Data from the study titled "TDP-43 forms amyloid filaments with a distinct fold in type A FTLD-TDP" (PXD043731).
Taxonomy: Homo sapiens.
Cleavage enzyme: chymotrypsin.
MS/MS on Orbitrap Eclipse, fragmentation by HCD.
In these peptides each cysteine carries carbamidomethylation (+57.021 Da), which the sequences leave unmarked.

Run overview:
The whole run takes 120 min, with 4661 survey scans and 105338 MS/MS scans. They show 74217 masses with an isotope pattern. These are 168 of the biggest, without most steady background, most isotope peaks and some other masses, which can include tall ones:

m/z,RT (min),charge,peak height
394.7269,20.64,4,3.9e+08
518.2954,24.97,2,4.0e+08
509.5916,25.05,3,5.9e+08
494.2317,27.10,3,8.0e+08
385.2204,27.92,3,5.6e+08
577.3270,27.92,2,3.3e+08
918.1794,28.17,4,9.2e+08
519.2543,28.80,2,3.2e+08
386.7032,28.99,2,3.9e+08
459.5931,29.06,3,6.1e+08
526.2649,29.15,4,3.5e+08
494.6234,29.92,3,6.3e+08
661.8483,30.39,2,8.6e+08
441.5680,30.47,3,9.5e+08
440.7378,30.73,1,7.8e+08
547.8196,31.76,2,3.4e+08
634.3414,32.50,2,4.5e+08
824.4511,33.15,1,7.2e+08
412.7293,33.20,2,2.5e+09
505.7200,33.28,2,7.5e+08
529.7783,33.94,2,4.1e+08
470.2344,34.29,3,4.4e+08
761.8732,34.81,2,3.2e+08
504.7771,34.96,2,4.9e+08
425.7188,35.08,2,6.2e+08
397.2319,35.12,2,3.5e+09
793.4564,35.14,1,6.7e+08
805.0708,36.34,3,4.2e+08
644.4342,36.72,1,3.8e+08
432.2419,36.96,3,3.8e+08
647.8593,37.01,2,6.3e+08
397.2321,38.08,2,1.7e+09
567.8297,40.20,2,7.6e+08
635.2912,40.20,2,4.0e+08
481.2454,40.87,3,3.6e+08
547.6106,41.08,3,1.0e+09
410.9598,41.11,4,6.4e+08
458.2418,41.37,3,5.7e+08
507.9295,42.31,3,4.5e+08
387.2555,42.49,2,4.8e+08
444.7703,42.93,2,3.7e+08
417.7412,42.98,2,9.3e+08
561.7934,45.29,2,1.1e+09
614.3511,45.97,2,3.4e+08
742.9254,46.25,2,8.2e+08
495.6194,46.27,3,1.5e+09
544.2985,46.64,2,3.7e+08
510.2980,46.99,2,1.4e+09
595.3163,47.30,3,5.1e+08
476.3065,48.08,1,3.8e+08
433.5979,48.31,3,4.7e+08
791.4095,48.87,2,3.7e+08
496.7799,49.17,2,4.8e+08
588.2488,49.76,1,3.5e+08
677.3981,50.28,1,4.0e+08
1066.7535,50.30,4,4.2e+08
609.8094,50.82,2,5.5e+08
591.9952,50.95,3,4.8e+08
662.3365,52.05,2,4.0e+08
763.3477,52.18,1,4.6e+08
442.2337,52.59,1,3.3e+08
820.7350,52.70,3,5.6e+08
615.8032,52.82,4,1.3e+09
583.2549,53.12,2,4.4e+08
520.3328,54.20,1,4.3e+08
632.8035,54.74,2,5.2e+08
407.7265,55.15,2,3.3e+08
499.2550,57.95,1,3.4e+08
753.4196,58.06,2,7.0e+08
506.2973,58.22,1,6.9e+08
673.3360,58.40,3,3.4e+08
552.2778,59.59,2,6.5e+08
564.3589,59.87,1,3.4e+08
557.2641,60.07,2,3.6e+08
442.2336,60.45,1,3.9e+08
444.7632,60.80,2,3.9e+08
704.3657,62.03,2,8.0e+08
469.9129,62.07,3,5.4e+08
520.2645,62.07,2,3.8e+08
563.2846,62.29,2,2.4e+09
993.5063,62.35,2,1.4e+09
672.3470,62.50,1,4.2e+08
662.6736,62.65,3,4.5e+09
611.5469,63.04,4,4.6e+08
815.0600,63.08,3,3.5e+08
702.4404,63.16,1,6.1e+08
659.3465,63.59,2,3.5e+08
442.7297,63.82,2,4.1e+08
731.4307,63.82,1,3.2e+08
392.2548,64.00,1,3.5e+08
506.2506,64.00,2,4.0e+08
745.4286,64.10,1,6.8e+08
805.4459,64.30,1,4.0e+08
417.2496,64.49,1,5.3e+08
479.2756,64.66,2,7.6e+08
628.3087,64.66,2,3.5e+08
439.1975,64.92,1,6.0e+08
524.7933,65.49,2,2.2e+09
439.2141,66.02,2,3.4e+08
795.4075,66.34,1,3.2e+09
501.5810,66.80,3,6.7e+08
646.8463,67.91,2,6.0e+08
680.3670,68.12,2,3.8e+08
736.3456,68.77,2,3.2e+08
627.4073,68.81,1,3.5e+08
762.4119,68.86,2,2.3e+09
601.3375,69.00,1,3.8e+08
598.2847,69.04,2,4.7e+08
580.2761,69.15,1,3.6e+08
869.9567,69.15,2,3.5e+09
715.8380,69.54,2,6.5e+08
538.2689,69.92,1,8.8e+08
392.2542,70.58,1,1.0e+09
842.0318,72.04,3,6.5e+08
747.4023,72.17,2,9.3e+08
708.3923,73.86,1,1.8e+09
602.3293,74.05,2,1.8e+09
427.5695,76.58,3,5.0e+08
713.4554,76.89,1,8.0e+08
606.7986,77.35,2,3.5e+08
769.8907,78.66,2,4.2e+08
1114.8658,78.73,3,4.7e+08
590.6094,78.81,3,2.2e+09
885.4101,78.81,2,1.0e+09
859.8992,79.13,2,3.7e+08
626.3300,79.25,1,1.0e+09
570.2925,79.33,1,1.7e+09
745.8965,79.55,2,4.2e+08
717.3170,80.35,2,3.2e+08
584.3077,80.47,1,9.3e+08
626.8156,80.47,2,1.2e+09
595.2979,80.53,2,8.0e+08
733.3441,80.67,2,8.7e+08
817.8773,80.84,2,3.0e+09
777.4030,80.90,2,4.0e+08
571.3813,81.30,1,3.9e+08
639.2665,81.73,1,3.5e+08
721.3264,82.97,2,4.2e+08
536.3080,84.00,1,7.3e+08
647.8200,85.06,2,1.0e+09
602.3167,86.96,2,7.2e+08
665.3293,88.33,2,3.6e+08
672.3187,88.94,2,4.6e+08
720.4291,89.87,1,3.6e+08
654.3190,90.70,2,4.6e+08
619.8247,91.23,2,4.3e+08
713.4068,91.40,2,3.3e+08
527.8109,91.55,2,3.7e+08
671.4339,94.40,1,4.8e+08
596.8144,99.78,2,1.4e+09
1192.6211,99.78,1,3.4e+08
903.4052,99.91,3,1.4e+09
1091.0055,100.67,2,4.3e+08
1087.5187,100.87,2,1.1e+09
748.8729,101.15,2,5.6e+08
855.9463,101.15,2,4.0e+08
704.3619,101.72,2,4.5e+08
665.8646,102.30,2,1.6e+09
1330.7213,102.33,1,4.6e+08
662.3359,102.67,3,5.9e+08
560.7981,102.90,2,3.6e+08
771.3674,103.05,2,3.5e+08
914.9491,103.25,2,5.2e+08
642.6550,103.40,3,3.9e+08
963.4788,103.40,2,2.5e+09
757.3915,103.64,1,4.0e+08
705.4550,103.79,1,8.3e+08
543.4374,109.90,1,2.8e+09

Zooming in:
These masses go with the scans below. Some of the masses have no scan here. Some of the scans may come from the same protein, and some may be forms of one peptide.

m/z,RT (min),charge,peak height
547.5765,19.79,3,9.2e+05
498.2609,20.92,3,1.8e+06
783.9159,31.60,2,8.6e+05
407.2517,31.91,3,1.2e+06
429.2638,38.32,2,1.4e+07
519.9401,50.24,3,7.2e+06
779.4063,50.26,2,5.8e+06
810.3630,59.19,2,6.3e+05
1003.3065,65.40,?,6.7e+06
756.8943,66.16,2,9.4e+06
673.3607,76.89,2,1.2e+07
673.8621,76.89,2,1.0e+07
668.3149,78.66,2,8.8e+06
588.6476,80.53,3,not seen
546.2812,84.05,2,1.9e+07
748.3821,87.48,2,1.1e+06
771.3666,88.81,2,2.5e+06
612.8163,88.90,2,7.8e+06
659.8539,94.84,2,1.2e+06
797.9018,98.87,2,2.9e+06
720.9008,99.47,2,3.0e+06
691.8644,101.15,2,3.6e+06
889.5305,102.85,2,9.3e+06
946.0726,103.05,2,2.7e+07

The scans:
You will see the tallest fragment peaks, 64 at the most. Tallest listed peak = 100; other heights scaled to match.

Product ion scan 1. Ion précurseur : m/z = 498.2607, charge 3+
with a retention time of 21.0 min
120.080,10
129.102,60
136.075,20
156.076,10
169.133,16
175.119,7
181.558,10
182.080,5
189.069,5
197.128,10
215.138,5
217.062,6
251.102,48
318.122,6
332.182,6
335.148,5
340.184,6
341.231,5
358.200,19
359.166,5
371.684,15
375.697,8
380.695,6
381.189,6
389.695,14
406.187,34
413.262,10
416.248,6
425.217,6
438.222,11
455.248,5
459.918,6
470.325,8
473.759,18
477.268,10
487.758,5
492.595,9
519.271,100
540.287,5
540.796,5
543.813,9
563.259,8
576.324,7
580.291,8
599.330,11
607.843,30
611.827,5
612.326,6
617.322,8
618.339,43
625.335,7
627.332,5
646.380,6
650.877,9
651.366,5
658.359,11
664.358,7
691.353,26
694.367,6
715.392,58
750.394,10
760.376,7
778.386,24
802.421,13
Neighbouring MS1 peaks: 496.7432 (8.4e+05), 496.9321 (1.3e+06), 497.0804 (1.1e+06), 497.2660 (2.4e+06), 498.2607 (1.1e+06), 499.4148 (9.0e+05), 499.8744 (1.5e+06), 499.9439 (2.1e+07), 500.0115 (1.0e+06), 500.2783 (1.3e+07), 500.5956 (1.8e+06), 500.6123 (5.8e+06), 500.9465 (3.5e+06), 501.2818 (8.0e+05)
Proposed sequence: DYQRKSPVLARC [99%]
Annotation: 335.148 -> y2 | 406.187 -> y3 | 519.271 -> y4 | 618.339 -> y5 | 715.392 -> y6 | 358.200 -> y6^2 | 802.421 -> y7 | 543.813 -> y9^2 | 607.843 -> y10^2 | 459.918 -> y11^3 | 563.259 -> b4 | 691.353 -> b5 | 778.386 -> b6 | 389.695 -> b6^2 | 438.222 -> b7^2 | 487.758 -> b8^2 | 318.122 -> y2-17 | 599.330 -> y10-17^2 | 760.376 -> b6-18 | 251.102 -> a2 | 750.394 -> a6 | 169.133 -> internal-PV-28 | 197.128 -> internal-PV | 341.231 -> internal-LAR | 413.262 -> internal-QRK | 576.324 -> internal-YQRK | 136.075 -> Imm-Y

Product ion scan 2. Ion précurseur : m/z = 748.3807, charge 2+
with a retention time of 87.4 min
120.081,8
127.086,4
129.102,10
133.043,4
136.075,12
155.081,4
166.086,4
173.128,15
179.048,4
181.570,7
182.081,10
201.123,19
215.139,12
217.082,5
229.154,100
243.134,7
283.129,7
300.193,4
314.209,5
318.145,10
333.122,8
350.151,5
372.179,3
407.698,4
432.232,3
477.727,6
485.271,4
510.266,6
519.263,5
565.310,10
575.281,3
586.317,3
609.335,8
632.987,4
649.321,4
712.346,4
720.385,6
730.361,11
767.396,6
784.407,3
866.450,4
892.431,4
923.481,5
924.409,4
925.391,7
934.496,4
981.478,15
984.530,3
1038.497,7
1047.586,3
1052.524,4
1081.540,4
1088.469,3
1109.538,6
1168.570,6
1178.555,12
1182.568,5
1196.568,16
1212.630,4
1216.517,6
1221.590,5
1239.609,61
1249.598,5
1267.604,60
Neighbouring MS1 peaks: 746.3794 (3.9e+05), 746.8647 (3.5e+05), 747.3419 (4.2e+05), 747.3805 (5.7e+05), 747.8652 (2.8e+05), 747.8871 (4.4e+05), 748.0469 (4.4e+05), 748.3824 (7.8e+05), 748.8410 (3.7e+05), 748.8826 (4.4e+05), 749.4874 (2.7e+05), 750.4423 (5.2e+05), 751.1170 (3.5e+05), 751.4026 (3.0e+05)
Proposed sequence: [Gln->pyro-Glu]-QLPSRPGFDGASAPL [99%]
Annotation: 229.154 -> y2 | 300.193 -> y3 | 565.310 -> b5 | 866.450 -> b8 | 981.478 -> b9 | 1038.497 -> b10 | 1109.538 -> b11 | 1196.568 -> b12 | 1267.604 -> b13 | 1178.555 -> b12-18 | 1249.598 -> b13-18 | 1081.540 -> a11 | 1168.570 -> a12 | 1239.609 -> a13 | 127.086 -> internal-PG-28 | 155.081 -> internal-PG | 120.081 -> Imm-F
Probable second peptide in the scan: SLLEEGVKQLDTY [z=2] - 182.081 -> y1 | 201.123 -> b2 | 283.129 -> y2 | 314.209 -> b3 | 767.396 -> y6 | 923.481 -> y8 | 984.530 -> b9 | 1052.524 -> y9

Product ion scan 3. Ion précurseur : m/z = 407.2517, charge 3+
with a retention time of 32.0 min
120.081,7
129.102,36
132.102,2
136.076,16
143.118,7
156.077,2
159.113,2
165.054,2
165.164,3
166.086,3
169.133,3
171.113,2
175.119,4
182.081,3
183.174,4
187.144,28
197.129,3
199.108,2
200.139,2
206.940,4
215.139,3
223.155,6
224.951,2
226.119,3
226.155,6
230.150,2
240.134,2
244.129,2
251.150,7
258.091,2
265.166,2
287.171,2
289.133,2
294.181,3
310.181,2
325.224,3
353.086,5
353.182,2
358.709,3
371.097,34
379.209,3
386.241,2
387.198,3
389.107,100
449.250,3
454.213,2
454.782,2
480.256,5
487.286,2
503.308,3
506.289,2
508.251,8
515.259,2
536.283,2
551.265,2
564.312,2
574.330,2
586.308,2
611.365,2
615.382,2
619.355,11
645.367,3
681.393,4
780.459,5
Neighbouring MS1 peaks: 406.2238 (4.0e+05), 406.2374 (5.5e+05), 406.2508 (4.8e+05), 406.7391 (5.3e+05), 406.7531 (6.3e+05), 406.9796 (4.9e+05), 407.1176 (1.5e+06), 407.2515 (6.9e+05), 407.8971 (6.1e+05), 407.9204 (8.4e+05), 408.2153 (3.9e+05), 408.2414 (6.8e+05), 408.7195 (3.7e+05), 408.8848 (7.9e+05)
Proposed sequence: TLPKVSAKTKF [99%]
Annotation: 166.086 -> y1 | 294.181 -> y2 | 681.393 -> y6 | 780.459 -> y7 | 454.782 -> y8^2 | 503.308 -> y9^2 | 215.139 -> b2 | 197.129 -> b2-18 | 187.144 -> a2 | 120.081 -> Imm-F

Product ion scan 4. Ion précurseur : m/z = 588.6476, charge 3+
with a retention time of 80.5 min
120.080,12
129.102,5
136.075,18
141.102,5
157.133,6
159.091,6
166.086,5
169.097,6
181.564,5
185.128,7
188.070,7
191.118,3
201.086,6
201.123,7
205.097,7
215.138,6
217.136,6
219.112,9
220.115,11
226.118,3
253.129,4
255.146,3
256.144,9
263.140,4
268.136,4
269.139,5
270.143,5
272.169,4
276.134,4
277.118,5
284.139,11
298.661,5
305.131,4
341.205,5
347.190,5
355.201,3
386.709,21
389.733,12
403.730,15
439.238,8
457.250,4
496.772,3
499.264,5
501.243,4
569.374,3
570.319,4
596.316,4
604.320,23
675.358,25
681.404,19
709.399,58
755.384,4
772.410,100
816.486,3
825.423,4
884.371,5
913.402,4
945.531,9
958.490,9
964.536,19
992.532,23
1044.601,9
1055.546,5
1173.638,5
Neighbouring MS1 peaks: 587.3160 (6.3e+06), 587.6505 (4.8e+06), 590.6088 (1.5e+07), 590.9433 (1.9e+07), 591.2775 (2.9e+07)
Proposed sequence: SPRTGPLPWPAGFQPR [98%]
Annotation: 272.169 -> y2 | 604.320 -> y5 | 675.358 -> y6 | 772.410 -> y7 | 386.709 -> y7^2 | 958.490 -> y8 | 1055.546 -> y9 | 499.264 -> b5 | 596.316 -> b6 | 298.661 -> b6^2 | 709.399 -> b7 | 355.201 -> b7^2 | 403.730 -> b8^2 | 992.532 -> b9 | 496.772 -> b9^2 | 255.146 -> y2-17 | 755.384 -> y7-17 | 681.404 -> a7 | 964.536 -> a9 | 141.102 -> internal-PA-28 | 169.097 -> internal-PA | 205.097 -> internal-GF | 226.118 -> internal-QP | 256.144 -> internal-PW-28 | 276.134 -> internal-FQ | 284.139 -> internal-PW | 501.243 -> internal-PAGFQ | 120.080 -> Imm-F | 159.091 -> Imm-W

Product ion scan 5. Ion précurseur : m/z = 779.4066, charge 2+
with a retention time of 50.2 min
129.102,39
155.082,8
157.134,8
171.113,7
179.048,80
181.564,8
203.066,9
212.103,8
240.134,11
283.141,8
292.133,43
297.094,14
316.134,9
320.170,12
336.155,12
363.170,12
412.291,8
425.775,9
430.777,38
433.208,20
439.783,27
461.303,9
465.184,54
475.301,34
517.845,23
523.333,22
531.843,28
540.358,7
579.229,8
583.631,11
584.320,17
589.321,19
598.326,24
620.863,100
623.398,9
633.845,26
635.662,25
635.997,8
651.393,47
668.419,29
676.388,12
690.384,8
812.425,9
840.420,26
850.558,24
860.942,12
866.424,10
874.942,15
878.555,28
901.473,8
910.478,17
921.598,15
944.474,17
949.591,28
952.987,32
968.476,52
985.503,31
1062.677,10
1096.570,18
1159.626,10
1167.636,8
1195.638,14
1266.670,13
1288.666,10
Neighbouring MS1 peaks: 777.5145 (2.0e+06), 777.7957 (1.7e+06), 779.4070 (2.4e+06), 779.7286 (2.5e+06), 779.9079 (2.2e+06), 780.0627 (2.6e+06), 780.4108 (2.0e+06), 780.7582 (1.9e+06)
Proposed sequence: SDDPRLGVQKVALC [99%]
Annotation: 179.048 -> y1 | 292.133 -> y2 | 363.170 -> y3 | 620.863 -> y11^2 | 203.066 -> b2 | 840.420 -> b8 | 968.476 -> b9 | 1096.570 -> b10 | 1195.638 -> b11 | 598.326 -> b11^2 | 1266.670 -> b12 | 633.845 -> b12^2 | 690.384 -> b13^2 | 589.321 -> b11-18^2 | 812.425 -> a8 | 412.291 -> internal-KVAL | 523.333 -> internal-PRLGV | 651.393 -> internal-PRLGVQ

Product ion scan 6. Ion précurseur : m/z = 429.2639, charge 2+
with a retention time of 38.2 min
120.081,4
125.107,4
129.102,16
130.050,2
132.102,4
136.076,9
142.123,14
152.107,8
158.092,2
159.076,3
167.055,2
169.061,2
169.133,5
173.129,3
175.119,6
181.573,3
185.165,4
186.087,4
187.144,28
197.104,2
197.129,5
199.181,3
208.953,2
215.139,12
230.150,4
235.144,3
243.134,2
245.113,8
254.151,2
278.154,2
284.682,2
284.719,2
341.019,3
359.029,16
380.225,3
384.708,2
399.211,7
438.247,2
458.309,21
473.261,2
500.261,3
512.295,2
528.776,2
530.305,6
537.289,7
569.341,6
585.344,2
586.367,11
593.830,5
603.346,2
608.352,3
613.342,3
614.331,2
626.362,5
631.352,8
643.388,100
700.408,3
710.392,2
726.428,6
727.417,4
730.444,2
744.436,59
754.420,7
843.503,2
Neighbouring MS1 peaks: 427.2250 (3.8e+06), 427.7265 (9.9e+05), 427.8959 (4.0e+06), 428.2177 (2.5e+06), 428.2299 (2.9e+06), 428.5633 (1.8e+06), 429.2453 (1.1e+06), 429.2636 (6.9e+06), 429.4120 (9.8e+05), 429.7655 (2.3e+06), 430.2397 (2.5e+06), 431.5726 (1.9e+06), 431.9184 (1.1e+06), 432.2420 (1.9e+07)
Proposed sequence: LTGQGRLL [99%]
Annotation: 132.102 -> y1 | 458.309 -> y4 | 586.367 -> y5 | 643.388 -> y6 | 744.436 -> y7 | 215.139 -> b2 | 613.342 -> b6 | 726.428 -> b7 | 569.341 -> y5-17 | 626.362 -> y6-17 | 727.417 -> y7-17 | 197.129 -> b2-18 | 254.151 -> b3-18 | 187.144 -> a2 | 585.344 -> a6 | 158.092 -> internal-GQ-28 | 159.076 -> internal-TG | 186.087 -> internal-GQ | 399.211 -> internal-GQGR

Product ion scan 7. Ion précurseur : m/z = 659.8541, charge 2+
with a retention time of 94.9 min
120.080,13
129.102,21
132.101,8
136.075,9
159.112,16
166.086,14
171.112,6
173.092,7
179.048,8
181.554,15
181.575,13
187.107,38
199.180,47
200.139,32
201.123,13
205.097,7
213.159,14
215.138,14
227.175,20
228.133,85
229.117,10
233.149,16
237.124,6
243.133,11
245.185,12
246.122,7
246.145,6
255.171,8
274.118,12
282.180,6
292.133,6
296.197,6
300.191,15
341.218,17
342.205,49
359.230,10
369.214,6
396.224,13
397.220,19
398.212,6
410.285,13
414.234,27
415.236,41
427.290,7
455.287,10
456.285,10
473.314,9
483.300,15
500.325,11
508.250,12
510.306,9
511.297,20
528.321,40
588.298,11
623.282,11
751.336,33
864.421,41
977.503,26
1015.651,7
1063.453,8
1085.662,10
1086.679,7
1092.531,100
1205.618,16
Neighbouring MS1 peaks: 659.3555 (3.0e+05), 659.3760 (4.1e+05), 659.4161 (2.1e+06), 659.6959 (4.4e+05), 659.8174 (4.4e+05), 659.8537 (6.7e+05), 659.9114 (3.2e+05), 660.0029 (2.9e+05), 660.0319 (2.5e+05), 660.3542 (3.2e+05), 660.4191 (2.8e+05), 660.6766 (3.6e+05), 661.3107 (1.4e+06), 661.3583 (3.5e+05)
Proposed sequence: IIDLLQDREGF [99%]
Annotation: 166.086 -> y1 | 508.250 -> y4 | 623.282 -> y5 | 751.336 -> y6 | 864.421 -> y7 | 977.503 -> y8 | 1092.531 -> y9 | 1205.618 -> y10 | 227.175 -> b2 | 342.205 -> b3 | 455.287 -> b4 | 205.097 -> y2-18 | 199.180 -> a2 | 427.290 -> a4 | 120.080 -> Imm-F

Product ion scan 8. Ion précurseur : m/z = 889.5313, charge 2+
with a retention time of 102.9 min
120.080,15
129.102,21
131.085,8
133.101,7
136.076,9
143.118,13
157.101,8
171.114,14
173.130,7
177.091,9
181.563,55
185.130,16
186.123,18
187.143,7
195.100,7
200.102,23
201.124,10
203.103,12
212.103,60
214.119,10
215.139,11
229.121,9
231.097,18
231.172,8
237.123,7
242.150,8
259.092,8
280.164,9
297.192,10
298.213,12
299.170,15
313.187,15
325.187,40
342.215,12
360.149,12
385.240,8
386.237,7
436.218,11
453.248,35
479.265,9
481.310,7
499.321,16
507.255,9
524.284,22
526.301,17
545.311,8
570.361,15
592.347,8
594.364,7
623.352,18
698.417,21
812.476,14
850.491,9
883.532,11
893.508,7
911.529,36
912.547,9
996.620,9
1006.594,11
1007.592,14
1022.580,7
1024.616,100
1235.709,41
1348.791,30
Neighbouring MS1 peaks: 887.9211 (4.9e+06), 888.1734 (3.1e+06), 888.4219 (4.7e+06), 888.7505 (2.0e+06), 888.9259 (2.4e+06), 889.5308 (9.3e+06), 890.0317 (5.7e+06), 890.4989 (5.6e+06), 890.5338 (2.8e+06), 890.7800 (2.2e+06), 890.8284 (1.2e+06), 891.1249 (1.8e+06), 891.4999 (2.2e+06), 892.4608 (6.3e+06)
Proposed sequence: GKVTIAQGGVLPNIQAVL [99%]
Annotation: 231.172 -> y2 | 186.123 -> b2 | 386.237 -> b4 | 499.321 -> b5 | 570.361 -> b6 | 698.417 -> b7 | 911.529 -> b10 | 1024.616 -> b11 | 1235.709 -> b13 | 1348.791 -> b14 | 481.310 -> b5-18 | 1006.594 -> b11-18 | 1007.592 -> b11-17 | 883.532 -> a10 | 996.620 -> a11 | 214.119 -> internal-GGV | 299.170 -> internal-QAV | 313.187 -> internal-IAQ | 325.187 -> internal-LPN | 453.248 -> internal-PNIQ | 524.284 -> internal-PNIQA | 623.352 -> internal-PNIQAV

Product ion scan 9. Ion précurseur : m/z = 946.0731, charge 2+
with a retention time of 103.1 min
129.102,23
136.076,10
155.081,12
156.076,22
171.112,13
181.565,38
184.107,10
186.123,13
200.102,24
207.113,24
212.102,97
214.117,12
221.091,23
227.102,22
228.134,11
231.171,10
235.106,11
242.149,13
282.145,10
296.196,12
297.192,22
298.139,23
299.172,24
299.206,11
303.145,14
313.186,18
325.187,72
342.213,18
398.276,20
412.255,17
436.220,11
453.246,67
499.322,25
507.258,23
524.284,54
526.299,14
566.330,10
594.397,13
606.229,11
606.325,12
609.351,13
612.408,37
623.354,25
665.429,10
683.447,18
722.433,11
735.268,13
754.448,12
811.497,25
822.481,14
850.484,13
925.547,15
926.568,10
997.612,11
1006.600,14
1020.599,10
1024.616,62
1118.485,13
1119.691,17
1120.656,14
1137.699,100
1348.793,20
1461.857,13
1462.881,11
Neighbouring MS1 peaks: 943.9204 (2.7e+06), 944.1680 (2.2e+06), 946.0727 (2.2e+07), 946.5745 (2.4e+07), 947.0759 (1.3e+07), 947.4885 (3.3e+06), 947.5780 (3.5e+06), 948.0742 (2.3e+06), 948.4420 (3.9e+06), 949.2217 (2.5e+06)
Relative to scan 8, the neutral mass is about 113.08 Da heavier. Recurring here: scan 8's y2. Shifted by that mass: that scan's b2 to 299.206 (b3 here), b4 to 499.322 (b5 here), b5 to 612.408 (b6 here), b6 to 683.447 (b7 here), b7 to 811.497 (b8 here).
Proposed sequence: LGKVTIAQGGVLPNIQAVL [99%]
Annotation: 231.171 -> y2 | 754.448 -> y7 | 171.112 -> b2 | 299.206 -> b3 | 398.276 -> b4 | 499.322 -> b5 | 612.408 -> b6 | 683.447 -> b7 | 811.497 -> b8 | 925.547 -> b10 | 1024.616 -> b11 | 1137.699 -> b12 | 1348.793 -> b14 | 1461.857 -> b15 | 412.255 -> y4-18 | 594.397 -> b6-18 | 665.429 -> b7-18 | 1006.600 -> b11-18 | 1119.691 -> b12-18 | 1120.656 -> b12-17 | 722.433 -> b15-18^2 | 822.481 -> b17-17^2 | 214.117 -> internal-GGV | 299.172 -> internal-QAV | 313.186 -> internal-IAQ | 325.187 -> internal-LPN | 453.246 -> internal-PNIQ | 524.284 -> internal-PNIQA | 623.354 -> internal-PNIQAV

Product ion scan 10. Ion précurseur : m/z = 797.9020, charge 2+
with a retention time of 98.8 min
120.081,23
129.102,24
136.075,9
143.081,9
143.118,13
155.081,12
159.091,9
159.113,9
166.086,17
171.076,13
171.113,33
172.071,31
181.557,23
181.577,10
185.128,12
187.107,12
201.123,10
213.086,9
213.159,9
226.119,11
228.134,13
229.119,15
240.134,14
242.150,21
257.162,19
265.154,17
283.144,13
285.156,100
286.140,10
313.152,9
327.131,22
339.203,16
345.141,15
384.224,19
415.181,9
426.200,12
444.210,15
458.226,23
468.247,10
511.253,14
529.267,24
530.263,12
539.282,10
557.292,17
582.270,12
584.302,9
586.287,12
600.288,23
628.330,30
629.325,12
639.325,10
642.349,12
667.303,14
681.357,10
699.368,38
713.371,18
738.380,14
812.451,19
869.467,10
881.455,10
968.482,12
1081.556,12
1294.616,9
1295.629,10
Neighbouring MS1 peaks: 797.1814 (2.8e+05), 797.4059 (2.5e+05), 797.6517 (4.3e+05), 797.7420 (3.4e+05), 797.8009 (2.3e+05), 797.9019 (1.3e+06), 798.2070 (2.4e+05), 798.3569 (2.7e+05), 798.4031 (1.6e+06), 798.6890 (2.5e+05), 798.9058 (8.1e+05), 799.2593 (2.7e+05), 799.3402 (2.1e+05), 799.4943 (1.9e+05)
Proposed sequence: VAASDIAALGTEGSSVF [99%]
Annotation: 166.086 -> y1 | 265.154 -> y2 | 171.113 -> b2 | 242.150 -> b3 | 444.210 -> b5 | 557.292 -> b6 | 628.330 -> b7 | 699.368 -> b8 | 812.451 -> b9 | 869.467 -> b10 | 426.200 -> b5-18 | 539.282 -> b6-18 | 681.357 -> b8-18 | 1081.556 -> b12-18 | 143.118 -> a2 | 345.141 -> internal-AASD | 120.081 -> Imm-F

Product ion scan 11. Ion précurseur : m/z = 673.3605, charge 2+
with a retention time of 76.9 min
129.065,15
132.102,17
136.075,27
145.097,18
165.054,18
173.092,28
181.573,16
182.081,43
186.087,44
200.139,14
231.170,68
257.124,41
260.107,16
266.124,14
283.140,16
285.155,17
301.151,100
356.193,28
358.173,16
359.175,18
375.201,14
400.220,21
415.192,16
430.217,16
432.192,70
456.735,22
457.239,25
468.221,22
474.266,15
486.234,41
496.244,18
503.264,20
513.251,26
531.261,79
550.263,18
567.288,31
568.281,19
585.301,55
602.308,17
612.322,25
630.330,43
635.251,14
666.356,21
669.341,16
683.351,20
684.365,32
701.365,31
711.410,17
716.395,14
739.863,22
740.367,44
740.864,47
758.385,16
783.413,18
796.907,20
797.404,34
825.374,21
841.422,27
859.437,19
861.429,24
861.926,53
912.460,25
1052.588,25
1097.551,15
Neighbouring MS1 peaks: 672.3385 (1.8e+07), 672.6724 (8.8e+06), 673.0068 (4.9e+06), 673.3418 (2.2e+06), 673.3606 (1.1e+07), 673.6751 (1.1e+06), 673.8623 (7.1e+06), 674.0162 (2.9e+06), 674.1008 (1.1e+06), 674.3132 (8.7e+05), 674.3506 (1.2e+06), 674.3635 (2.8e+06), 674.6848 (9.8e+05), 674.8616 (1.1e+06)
Proposed sequence: TAQMVVAGTAGQVL [99%]
Annotation: 132.102 -> y1 | 231.170 -> y2 | 716.395 -> y8 | 173.092 -> b2 | 301.151 -> b3 | 432.192 -> b4 | 531.261 -> b5 | 630.330 -> b6 | 701.365 -> b7 | 758.385 -> b8 | 859.437 -> b9 | 283.140 -> b3-18 | 513.251 -> b5-18 | 612.322 -> b6-18 | 683.351 -> b7-18 | 841.422 -> b9-18 | 912.460 -> b10-18 | 1097.551 -> b12-18 | 145.097 -> a2 | 503.264 -> a5 | 257.124 -> internal-AGQ | 285.155 -> internal-GQV | 356.193 -> internal-AGQV | 358.173 -> internal-TAGQ | 359.175 -> internal-QMV

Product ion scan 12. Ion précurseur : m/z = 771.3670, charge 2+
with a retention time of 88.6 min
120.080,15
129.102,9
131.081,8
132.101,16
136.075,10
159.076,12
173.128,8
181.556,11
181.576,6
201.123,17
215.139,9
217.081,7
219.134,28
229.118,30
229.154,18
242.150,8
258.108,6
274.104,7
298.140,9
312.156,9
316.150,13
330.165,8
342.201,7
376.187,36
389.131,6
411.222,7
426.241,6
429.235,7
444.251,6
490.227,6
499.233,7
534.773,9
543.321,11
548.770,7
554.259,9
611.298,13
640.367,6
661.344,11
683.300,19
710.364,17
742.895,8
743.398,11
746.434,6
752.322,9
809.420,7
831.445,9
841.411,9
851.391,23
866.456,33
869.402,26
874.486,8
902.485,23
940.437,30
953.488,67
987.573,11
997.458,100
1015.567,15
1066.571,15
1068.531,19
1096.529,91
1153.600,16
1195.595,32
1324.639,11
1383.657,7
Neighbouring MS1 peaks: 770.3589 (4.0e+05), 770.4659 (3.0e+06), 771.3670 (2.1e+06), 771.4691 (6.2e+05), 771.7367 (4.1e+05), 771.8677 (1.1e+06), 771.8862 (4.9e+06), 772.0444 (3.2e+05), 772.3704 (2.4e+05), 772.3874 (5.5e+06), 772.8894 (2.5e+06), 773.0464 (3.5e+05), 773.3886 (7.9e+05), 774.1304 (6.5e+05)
Proposed sequence: SADDSLSGVVRCLY [99%]
Annotation: 611.298 -> y4 | 710.364 -> y5 | 866.456 -> y7 | 953.488 -> y8 | 1066.571 -> y9 | 1153.600 -> y10 | 1383.657 -> y12 | 159.076 -> b2 | 274.104 -> b3 | 389.131 -> b4 | 131.081 -> a2 | 298.140 -> internal-DSL-18 | 316.150 -> internal-DSL | 136.075 -> Imm-Y

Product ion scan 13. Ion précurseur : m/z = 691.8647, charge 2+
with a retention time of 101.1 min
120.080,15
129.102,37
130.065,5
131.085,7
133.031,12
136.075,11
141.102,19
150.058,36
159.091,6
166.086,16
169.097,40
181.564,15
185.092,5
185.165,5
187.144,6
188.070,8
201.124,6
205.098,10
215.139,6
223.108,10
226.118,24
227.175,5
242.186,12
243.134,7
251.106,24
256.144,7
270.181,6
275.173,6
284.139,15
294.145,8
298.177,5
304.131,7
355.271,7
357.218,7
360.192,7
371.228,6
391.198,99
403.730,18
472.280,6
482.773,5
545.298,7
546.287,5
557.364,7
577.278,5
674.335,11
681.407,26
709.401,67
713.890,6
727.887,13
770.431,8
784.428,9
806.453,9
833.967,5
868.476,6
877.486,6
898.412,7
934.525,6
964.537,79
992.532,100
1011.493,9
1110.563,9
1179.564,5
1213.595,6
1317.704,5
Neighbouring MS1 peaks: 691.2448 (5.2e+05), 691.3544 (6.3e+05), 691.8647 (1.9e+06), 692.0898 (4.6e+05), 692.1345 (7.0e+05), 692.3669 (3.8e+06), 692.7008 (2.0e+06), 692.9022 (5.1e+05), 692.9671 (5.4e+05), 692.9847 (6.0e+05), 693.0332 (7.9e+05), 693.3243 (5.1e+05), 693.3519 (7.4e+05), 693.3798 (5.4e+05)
Against scan 4, this peptide measures about 381.21 Da lighter. Shared peaks include scan 4's b7, b8^2 and b9. Shifted by that mass: scan 4's y5 to 223.108 (y2 here), y6 to 294.145 (y3 here), y7 to 391.198 (y4 here), y8 to 577.278 (y5 here), y9 to 674.335 (y6 here).
Proposed sequence: SPRTGPLPWPAGF [99%]
Annotation: 166.086 -> y1 | 223.108 -> y2 | 294.145 -> y3 | 391.198 -> y4 | 577.278 -> y5 | 674.335 -> y6 | 185.092 -> b2 | 709.401 -> b7 | 806.453 -> b8 | 403.730 -> b8^2 | 992.532 -> b9 | 545.298 -> b10^2 | 205.098 -> y2-18 | 681.407 -> a7 | 964.537 -> a9 | 226.118 -> internal-PAG | 120.080 -> Imm-F | 159.091 -> Imm-W

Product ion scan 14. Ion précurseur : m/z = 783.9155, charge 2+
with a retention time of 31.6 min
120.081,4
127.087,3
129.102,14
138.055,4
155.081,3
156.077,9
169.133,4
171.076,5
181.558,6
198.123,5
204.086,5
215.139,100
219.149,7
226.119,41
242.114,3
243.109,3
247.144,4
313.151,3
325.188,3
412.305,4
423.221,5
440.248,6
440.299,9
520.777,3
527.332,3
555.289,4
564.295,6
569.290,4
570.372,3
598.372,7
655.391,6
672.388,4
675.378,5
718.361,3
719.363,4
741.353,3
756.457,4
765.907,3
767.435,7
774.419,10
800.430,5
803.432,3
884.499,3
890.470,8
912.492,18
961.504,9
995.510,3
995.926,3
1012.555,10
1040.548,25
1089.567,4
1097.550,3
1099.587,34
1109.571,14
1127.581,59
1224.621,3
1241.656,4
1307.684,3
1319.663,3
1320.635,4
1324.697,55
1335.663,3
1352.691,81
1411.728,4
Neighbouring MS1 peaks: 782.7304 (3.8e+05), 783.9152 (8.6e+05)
Proposed sequence: ARIVSAGEQQSPQPV [99%]
Annotation: 215.139 -> y2 | 440.248 -> y4 | 440.299 -> b4 | 527.332 -> b5 | 598.372 -> b6 | 655.391 -> b7 | 912.492 -> b9 | 1040.548 -> b10 | 520.777 -> b10^2 | 1127.581 -> b11 | 564.295 -> b11^2 | 1224.621 -> b12 | 1352.691 -> b13 | 325.188 -> y3-18 | 423.221 -> y4-17 | 1109.571 -> b11-18 | 555.289 -> b11-18^2 | 1335.663 -> b13-17 | 412.305 -> a4 | 570.372 -> a6 | 884.499 -> a9 | 1012.555 -> a10 | 1099.587 -> a11 | 1324.697 -> a13 | 198.123 -> internal-PQ-28 | 226.119 -> internal-PQ | 313.151 -> internal-QSP

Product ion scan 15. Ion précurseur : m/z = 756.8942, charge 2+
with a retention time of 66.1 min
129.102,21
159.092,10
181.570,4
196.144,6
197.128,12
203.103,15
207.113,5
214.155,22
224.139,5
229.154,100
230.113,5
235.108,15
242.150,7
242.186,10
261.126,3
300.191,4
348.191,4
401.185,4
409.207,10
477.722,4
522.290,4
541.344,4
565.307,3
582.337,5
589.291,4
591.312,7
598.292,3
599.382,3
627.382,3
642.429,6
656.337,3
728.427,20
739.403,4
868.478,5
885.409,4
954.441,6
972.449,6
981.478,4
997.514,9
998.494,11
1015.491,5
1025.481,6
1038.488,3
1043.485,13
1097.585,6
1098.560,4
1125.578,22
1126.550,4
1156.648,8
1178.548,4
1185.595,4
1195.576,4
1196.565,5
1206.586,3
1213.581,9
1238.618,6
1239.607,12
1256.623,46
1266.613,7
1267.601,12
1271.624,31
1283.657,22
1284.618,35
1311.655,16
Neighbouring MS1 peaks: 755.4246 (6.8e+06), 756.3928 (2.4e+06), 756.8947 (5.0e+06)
Against scan 2, the neutral mass is about 17.03 Da heavier. Recurring here: scan 2's y2 and y3. Shifted by that mass: scan 2's b5 to 582.337, b9 to 998.494, b11 to 1126.550, b12 to 1213.581, b13 to 1284.618.
Proposed sequence: QLPSRPGFDGASAPL [90%]
Annotation: 229.154 -> y2 | 300.191 -> y3 | 1271.624 -> y13 | 242.150 -> b2 | 582.337 -> b5 | 998.494 -> b9 | 1126.550 -> b11 | 1213.581 -> b12 | 1284.618 -> b13 | 224.139 -> b2-18 | 409.207 -> b4-17 | 565.307 -> b5-17 | 981.478 -> b9-17 | 1038.488 -> b10-17 | 1195.576 -> b12-18 | 1196.565 -> b12-17 | 598.292 -> b12-18^2 | 1266.613 -> b13-18 | 1267.601 -> b13-17 | 214.155 -> a2 | 1098.560 -> a11 | 1185.595 -> a12 | 1256.623 -> a13

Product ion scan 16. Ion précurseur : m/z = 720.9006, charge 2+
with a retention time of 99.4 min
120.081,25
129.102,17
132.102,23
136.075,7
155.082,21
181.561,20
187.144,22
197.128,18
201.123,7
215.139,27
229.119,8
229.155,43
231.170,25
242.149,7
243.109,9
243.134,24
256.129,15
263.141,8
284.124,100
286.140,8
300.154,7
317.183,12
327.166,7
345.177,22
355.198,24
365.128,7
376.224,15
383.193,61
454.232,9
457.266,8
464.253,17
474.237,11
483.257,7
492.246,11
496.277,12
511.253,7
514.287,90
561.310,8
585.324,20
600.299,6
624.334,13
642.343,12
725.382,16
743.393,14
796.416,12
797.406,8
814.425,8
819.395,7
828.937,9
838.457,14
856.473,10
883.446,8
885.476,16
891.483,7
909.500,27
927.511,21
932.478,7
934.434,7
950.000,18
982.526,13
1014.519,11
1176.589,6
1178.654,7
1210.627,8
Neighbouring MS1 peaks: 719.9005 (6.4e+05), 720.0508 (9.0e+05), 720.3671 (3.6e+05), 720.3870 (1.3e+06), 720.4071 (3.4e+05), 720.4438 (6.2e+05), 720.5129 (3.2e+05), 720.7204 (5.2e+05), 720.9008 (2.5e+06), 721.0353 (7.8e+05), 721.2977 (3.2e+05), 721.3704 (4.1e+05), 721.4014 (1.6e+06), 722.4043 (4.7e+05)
Proposed sequence: TLLEGQTLAPGEVL [99%]
Annotation: 132.102 -> y1 | 231.170 -> y2 | 585.324 -> y6 | 215.139 -> b2 | 457.266 -> b4 | 514.287 -> b5 | 642.343 -> b6 | 743.393 -> b7 | 856.473 -> b8 | 927.511 -> b9 | 1210.627 -> b12 | 197.128 -> b2-18 | 496.277 -> b5-18 | 624.334 -> b6-18 | 725.382 -> b7-18 | 909.500 -> b9-18 | 187.144 -> a2 | 284.124 -> internal-PGE | 286.140 -> internal-GEV | 300.154 -> internal-LEG | 383.193 -> internal-PGEV

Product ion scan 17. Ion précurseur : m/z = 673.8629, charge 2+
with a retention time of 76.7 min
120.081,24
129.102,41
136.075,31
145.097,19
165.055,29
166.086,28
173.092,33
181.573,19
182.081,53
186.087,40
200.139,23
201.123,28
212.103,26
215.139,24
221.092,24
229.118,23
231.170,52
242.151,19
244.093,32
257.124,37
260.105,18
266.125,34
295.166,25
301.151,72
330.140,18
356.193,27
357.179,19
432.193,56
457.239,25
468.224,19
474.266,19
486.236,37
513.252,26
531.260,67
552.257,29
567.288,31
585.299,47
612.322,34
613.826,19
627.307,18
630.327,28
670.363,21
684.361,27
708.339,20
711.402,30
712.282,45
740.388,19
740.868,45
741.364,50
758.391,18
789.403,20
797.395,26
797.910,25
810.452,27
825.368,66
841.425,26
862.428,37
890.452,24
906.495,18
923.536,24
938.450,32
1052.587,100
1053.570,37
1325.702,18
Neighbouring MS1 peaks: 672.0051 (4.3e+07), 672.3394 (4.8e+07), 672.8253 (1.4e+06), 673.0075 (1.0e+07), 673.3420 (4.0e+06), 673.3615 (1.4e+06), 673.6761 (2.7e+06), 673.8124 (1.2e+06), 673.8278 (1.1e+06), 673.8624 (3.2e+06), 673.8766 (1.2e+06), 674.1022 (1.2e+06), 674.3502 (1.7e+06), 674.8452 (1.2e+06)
Proposed sequence: TAQMVVAGTAGQVL as its M+1 isotope [99%]
Annotation: 231.170 -> y2 | 173.092 -> b2 | 301.151 -> b3 | 432.193 -> b4 | 531.260 -> b5 | 630.327 -> b6 | 758.391 -> b8 | 513.252 -> b5-18 | 612.322 -> b6-18 | 741.364 -> b8-17 | 841.425 -> b9-18 | 145.097 -> a2 | 257.124 -> internal-AGQ | 356.193 -> internal-AGQV

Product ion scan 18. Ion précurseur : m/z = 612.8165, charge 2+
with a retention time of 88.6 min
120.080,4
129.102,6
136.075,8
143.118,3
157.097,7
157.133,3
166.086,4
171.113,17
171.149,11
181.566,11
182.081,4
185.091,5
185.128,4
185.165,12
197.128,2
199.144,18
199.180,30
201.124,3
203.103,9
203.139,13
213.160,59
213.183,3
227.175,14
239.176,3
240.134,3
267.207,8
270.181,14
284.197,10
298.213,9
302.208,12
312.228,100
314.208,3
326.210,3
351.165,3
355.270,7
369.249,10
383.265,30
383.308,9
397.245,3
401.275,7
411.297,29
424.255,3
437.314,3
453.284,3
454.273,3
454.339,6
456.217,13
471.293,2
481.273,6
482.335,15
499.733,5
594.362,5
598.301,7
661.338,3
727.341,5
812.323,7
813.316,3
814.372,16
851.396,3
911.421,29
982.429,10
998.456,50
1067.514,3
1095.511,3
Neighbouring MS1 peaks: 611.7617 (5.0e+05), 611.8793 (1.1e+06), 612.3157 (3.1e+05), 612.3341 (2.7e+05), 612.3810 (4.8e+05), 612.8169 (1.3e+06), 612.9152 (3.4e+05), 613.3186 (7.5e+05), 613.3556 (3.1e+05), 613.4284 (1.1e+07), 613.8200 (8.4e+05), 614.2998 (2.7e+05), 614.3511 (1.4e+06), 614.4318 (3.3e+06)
Proposed sequence: LISPSEFERF [99%]
Annotation: 166.086 -> y1 | 598.301 -> y4 | 727.341 -> y5 | 814.372 -> y6 | 911.421 -> y7 | 456.217 -> y7^2 | 998.456 -> y8 | 499.733 -> y8^2 | 227.175 -> b2 | 314.208 -> b3 | 199.180 -> a2 | 120.080 -> Imm-F

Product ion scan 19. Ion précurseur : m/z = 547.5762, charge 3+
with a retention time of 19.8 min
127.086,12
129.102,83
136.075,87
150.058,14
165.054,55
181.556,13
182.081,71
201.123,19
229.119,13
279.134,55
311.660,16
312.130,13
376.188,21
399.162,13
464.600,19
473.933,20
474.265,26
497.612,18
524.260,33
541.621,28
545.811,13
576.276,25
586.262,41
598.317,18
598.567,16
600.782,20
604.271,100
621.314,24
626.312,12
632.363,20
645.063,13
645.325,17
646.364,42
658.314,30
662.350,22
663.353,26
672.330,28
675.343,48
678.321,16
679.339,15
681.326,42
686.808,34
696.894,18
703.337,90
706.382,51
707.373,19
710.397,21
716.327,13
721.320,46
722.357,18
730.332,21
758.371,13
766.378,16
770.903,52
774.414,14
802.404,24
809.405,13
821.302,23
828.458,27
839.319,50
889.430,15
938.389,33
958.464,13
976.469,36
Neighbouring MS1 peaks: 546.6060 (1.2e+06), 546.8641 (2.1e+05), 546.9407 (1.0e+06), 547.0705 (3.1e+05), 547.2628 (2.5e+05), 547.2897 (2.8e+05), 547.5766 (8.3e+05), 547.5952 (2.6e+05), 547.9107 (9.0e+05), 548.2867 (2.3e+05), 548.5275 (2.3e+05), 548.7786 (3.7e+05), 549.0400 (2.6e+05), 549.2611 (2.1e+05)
Proposed sequence: GRDSSTVVSSHSDGSY [99%]
Annotation: 182.081 -> y1 | 839.319 -> y8 | 938.389 -> y9 | 604.271 -> b6 | 703.337 -> b7 | 802.404 -> b8 | 889.430 -> b9 | 976.469 -> b10 | 600.782 -> b12^2 | 686.808 -> b14^2 | 730.332 -> b15^2 | 821.302 -> y8-18 | 312.130 -> b3-17 | 399.162 -> b4-17 | 586.262 -> b6-18 | 958.464 -> b10-18 | 721.320 -> b15-18^2 | 576.276 -> a6 | 675.343 -> a7 | 774.414 -> a8 | 136.075 -> Imm-Y

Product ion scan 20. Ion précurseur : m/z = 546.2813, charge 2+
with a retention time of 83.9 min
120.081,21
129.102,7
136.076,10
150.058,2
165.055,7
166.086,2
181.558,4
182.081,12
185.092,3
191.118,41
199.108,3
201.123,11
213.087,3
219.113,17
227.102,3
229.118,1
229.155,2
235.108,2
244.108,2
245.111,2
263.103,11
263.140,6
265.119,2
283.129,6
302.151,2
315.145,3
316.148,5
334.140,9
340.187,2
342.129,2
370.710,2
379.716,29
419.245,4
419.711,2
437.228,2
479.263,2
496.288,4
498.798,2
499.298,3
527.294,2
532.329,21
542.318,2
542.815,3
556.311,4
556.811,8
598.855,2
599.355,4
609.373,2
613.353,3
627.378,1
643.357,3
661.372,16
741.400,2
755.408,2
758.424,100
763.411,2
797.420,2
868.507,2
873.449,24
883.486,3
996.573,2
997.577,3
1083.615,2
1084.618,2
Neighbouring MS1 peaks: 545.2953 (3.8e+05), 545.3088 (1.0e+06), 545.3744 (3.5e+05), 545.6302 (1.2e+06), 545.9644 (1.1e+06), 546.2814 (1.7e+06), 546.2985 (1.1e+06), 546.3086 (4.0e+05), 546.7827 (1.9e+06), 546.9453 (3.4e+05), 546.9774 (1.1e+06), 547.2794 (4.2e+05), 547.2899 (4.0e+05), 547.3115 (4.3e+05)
Proposed sequence: AFDPELRIM [99%]
Annotation: 150.058 -> y1 | 263.140 -> y2 | 419.245 -> y3 | 532.329 -> y4 | 661.372 -> y5 | 758.424 -> y6 | 379.716 -> y6^2 | 873.449 -> y7 | 437.228 -> y7^2 | 219.113 -> b2 | 334.140 -> b3 | 643.357 -> y5-18 | 741.400 -> y6-17 | 370.710 -> y6-18^2 | 191.118 -> a2 | 185.092 -> internal-DP-28 | 199.108 -> internal-PE-28 | 213.087 -> internal-DP | 227.102 -> internal-PE | 235.108 -> internal-FD-28 | 263.103 -> internal-FD | 340.187 -> internal-PEL | 342.129 -> internal-DPE | 496.288 -> internal-PELR | 609.373 -> internal-PELRI | 120.081 -> Imm-F

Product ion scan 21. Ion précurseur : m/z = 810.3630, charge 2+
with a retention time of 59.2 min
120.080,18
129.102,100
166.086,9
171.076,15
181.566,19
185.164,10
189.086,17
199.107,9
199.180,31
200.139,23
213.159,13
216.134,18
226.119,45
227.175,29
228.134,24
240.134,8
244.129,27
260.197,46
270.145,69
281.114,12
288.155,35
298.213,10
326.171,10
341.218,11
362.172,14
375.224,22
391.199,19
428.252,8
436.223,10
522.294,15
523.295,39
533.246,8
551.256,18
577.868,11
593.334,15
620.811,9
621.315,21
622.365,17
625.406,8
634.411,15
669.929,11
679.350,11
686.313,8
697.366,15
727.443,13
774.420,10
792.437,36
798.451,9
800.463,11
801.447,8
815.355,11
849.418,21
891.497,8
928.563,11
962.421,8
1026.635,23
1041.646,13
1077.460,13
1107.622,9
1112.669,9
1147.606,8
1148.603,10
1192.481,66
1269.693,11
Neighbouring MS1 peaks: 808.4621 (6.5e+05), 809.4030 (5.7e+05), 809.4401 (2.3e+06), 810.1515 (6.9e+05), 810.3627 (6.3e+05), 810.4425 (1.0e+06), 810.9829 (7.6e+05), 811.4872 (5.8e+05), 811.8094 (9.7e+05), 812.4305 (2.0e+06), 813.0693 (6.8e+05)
Proposed sequence: STRPEDEFDDPQAL [90%]
Annotation: 428.252 -> y4 | 189.086 -> b2 | 686.313 -> b6 | 815.355 -> b7 | 962.421 -> b8 | 1077.460 -> b9 | 1192.481 -> b10 | 171.076 -> b2-18 | 120.080 -> Imm-F

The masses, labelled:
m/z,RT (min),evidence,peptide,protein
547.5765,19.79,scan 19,GRDSSTVVSSHSDGSY,LLGL1
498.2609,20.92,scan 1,DYQRKSPVLARC,LLGL1
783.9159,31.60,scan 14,ARIVSAGEQQSPQPV,LLGL1
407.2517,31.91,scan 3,TLPKVSAKTKF,LLGL1
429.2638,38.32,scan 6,LTGQGRLL,LLGL1
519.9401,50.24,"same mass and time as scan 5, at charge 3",SDDPRLGVQKVALC,LLGL1
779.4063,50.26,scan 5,SDDPRLGVQKVALC,LLGL1
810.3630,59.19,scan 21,STRPEDEFDDPQAL,LLGL1
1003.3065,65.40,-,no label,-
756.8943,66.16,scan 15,QLPSRPGFDGASAPL,LLGL1
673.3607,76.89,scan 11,TAQMVVAGTAGQVL,LLGL1
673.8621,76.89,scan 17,TAQMVVAGTAGQVL as its M+1 isotope,LLGL1
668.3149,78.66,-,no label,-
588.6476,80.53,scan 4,SPRTGPLPWPAGFQPR,LLGL1
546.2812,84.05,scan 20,AFDPELRIM,LLGL1
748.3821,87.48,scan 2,[Gln->pyro-Glu]-QLPSRPGFDGASAPL,LLGL1
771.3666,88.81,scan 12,SADDSLSGVVRCLY,LLGL1
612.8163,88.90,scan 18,LISPSEFERF,LLGL1 (or a close relative)
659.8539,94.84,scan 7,IIDLLQDREGF,LLGL1
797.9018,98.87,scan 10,VAASDIAALGTEGSSVF,LLGL1
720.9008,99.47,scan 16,TLLEGQTLAPGEVL,LLGL1
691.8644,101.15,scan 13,SPRTGPLPWPAGF,LLGL1
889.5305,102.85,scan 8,GKVTIAQGGVLPNIQAVL,H2AJ (or a close relative)
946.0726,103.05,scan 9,LGKVTIAQGGVLPNIQAVL,H2AJ (or a close relative)

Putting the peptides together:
- Scans 1, 2, 3, 4, 5, 6, 7, 10, 11, 12, 13, 14, 15, 16, 17, 18, 19, 20 and 21: 17 peptides of Lethal(2) giant larvae protein homolog 1 (LLGL1, Q15334). These scans cover residues 41-49, 84-91, 120-134, 145-161, 169-182, 246-261, 348-361, 410-424, 510-523, 526-539, 556-566, 575-590, 625-636, 714-727, 837-847 and 926-935 of its 1064 residues. 1 of the peptides could also come from a close relative.
- Scans 8 and 9: 2 peptides of Histone H2A.J (H2AJ, Q9BTM1). These scans cover residues 98-116 of its 129 residues. Each could also come from a close relative.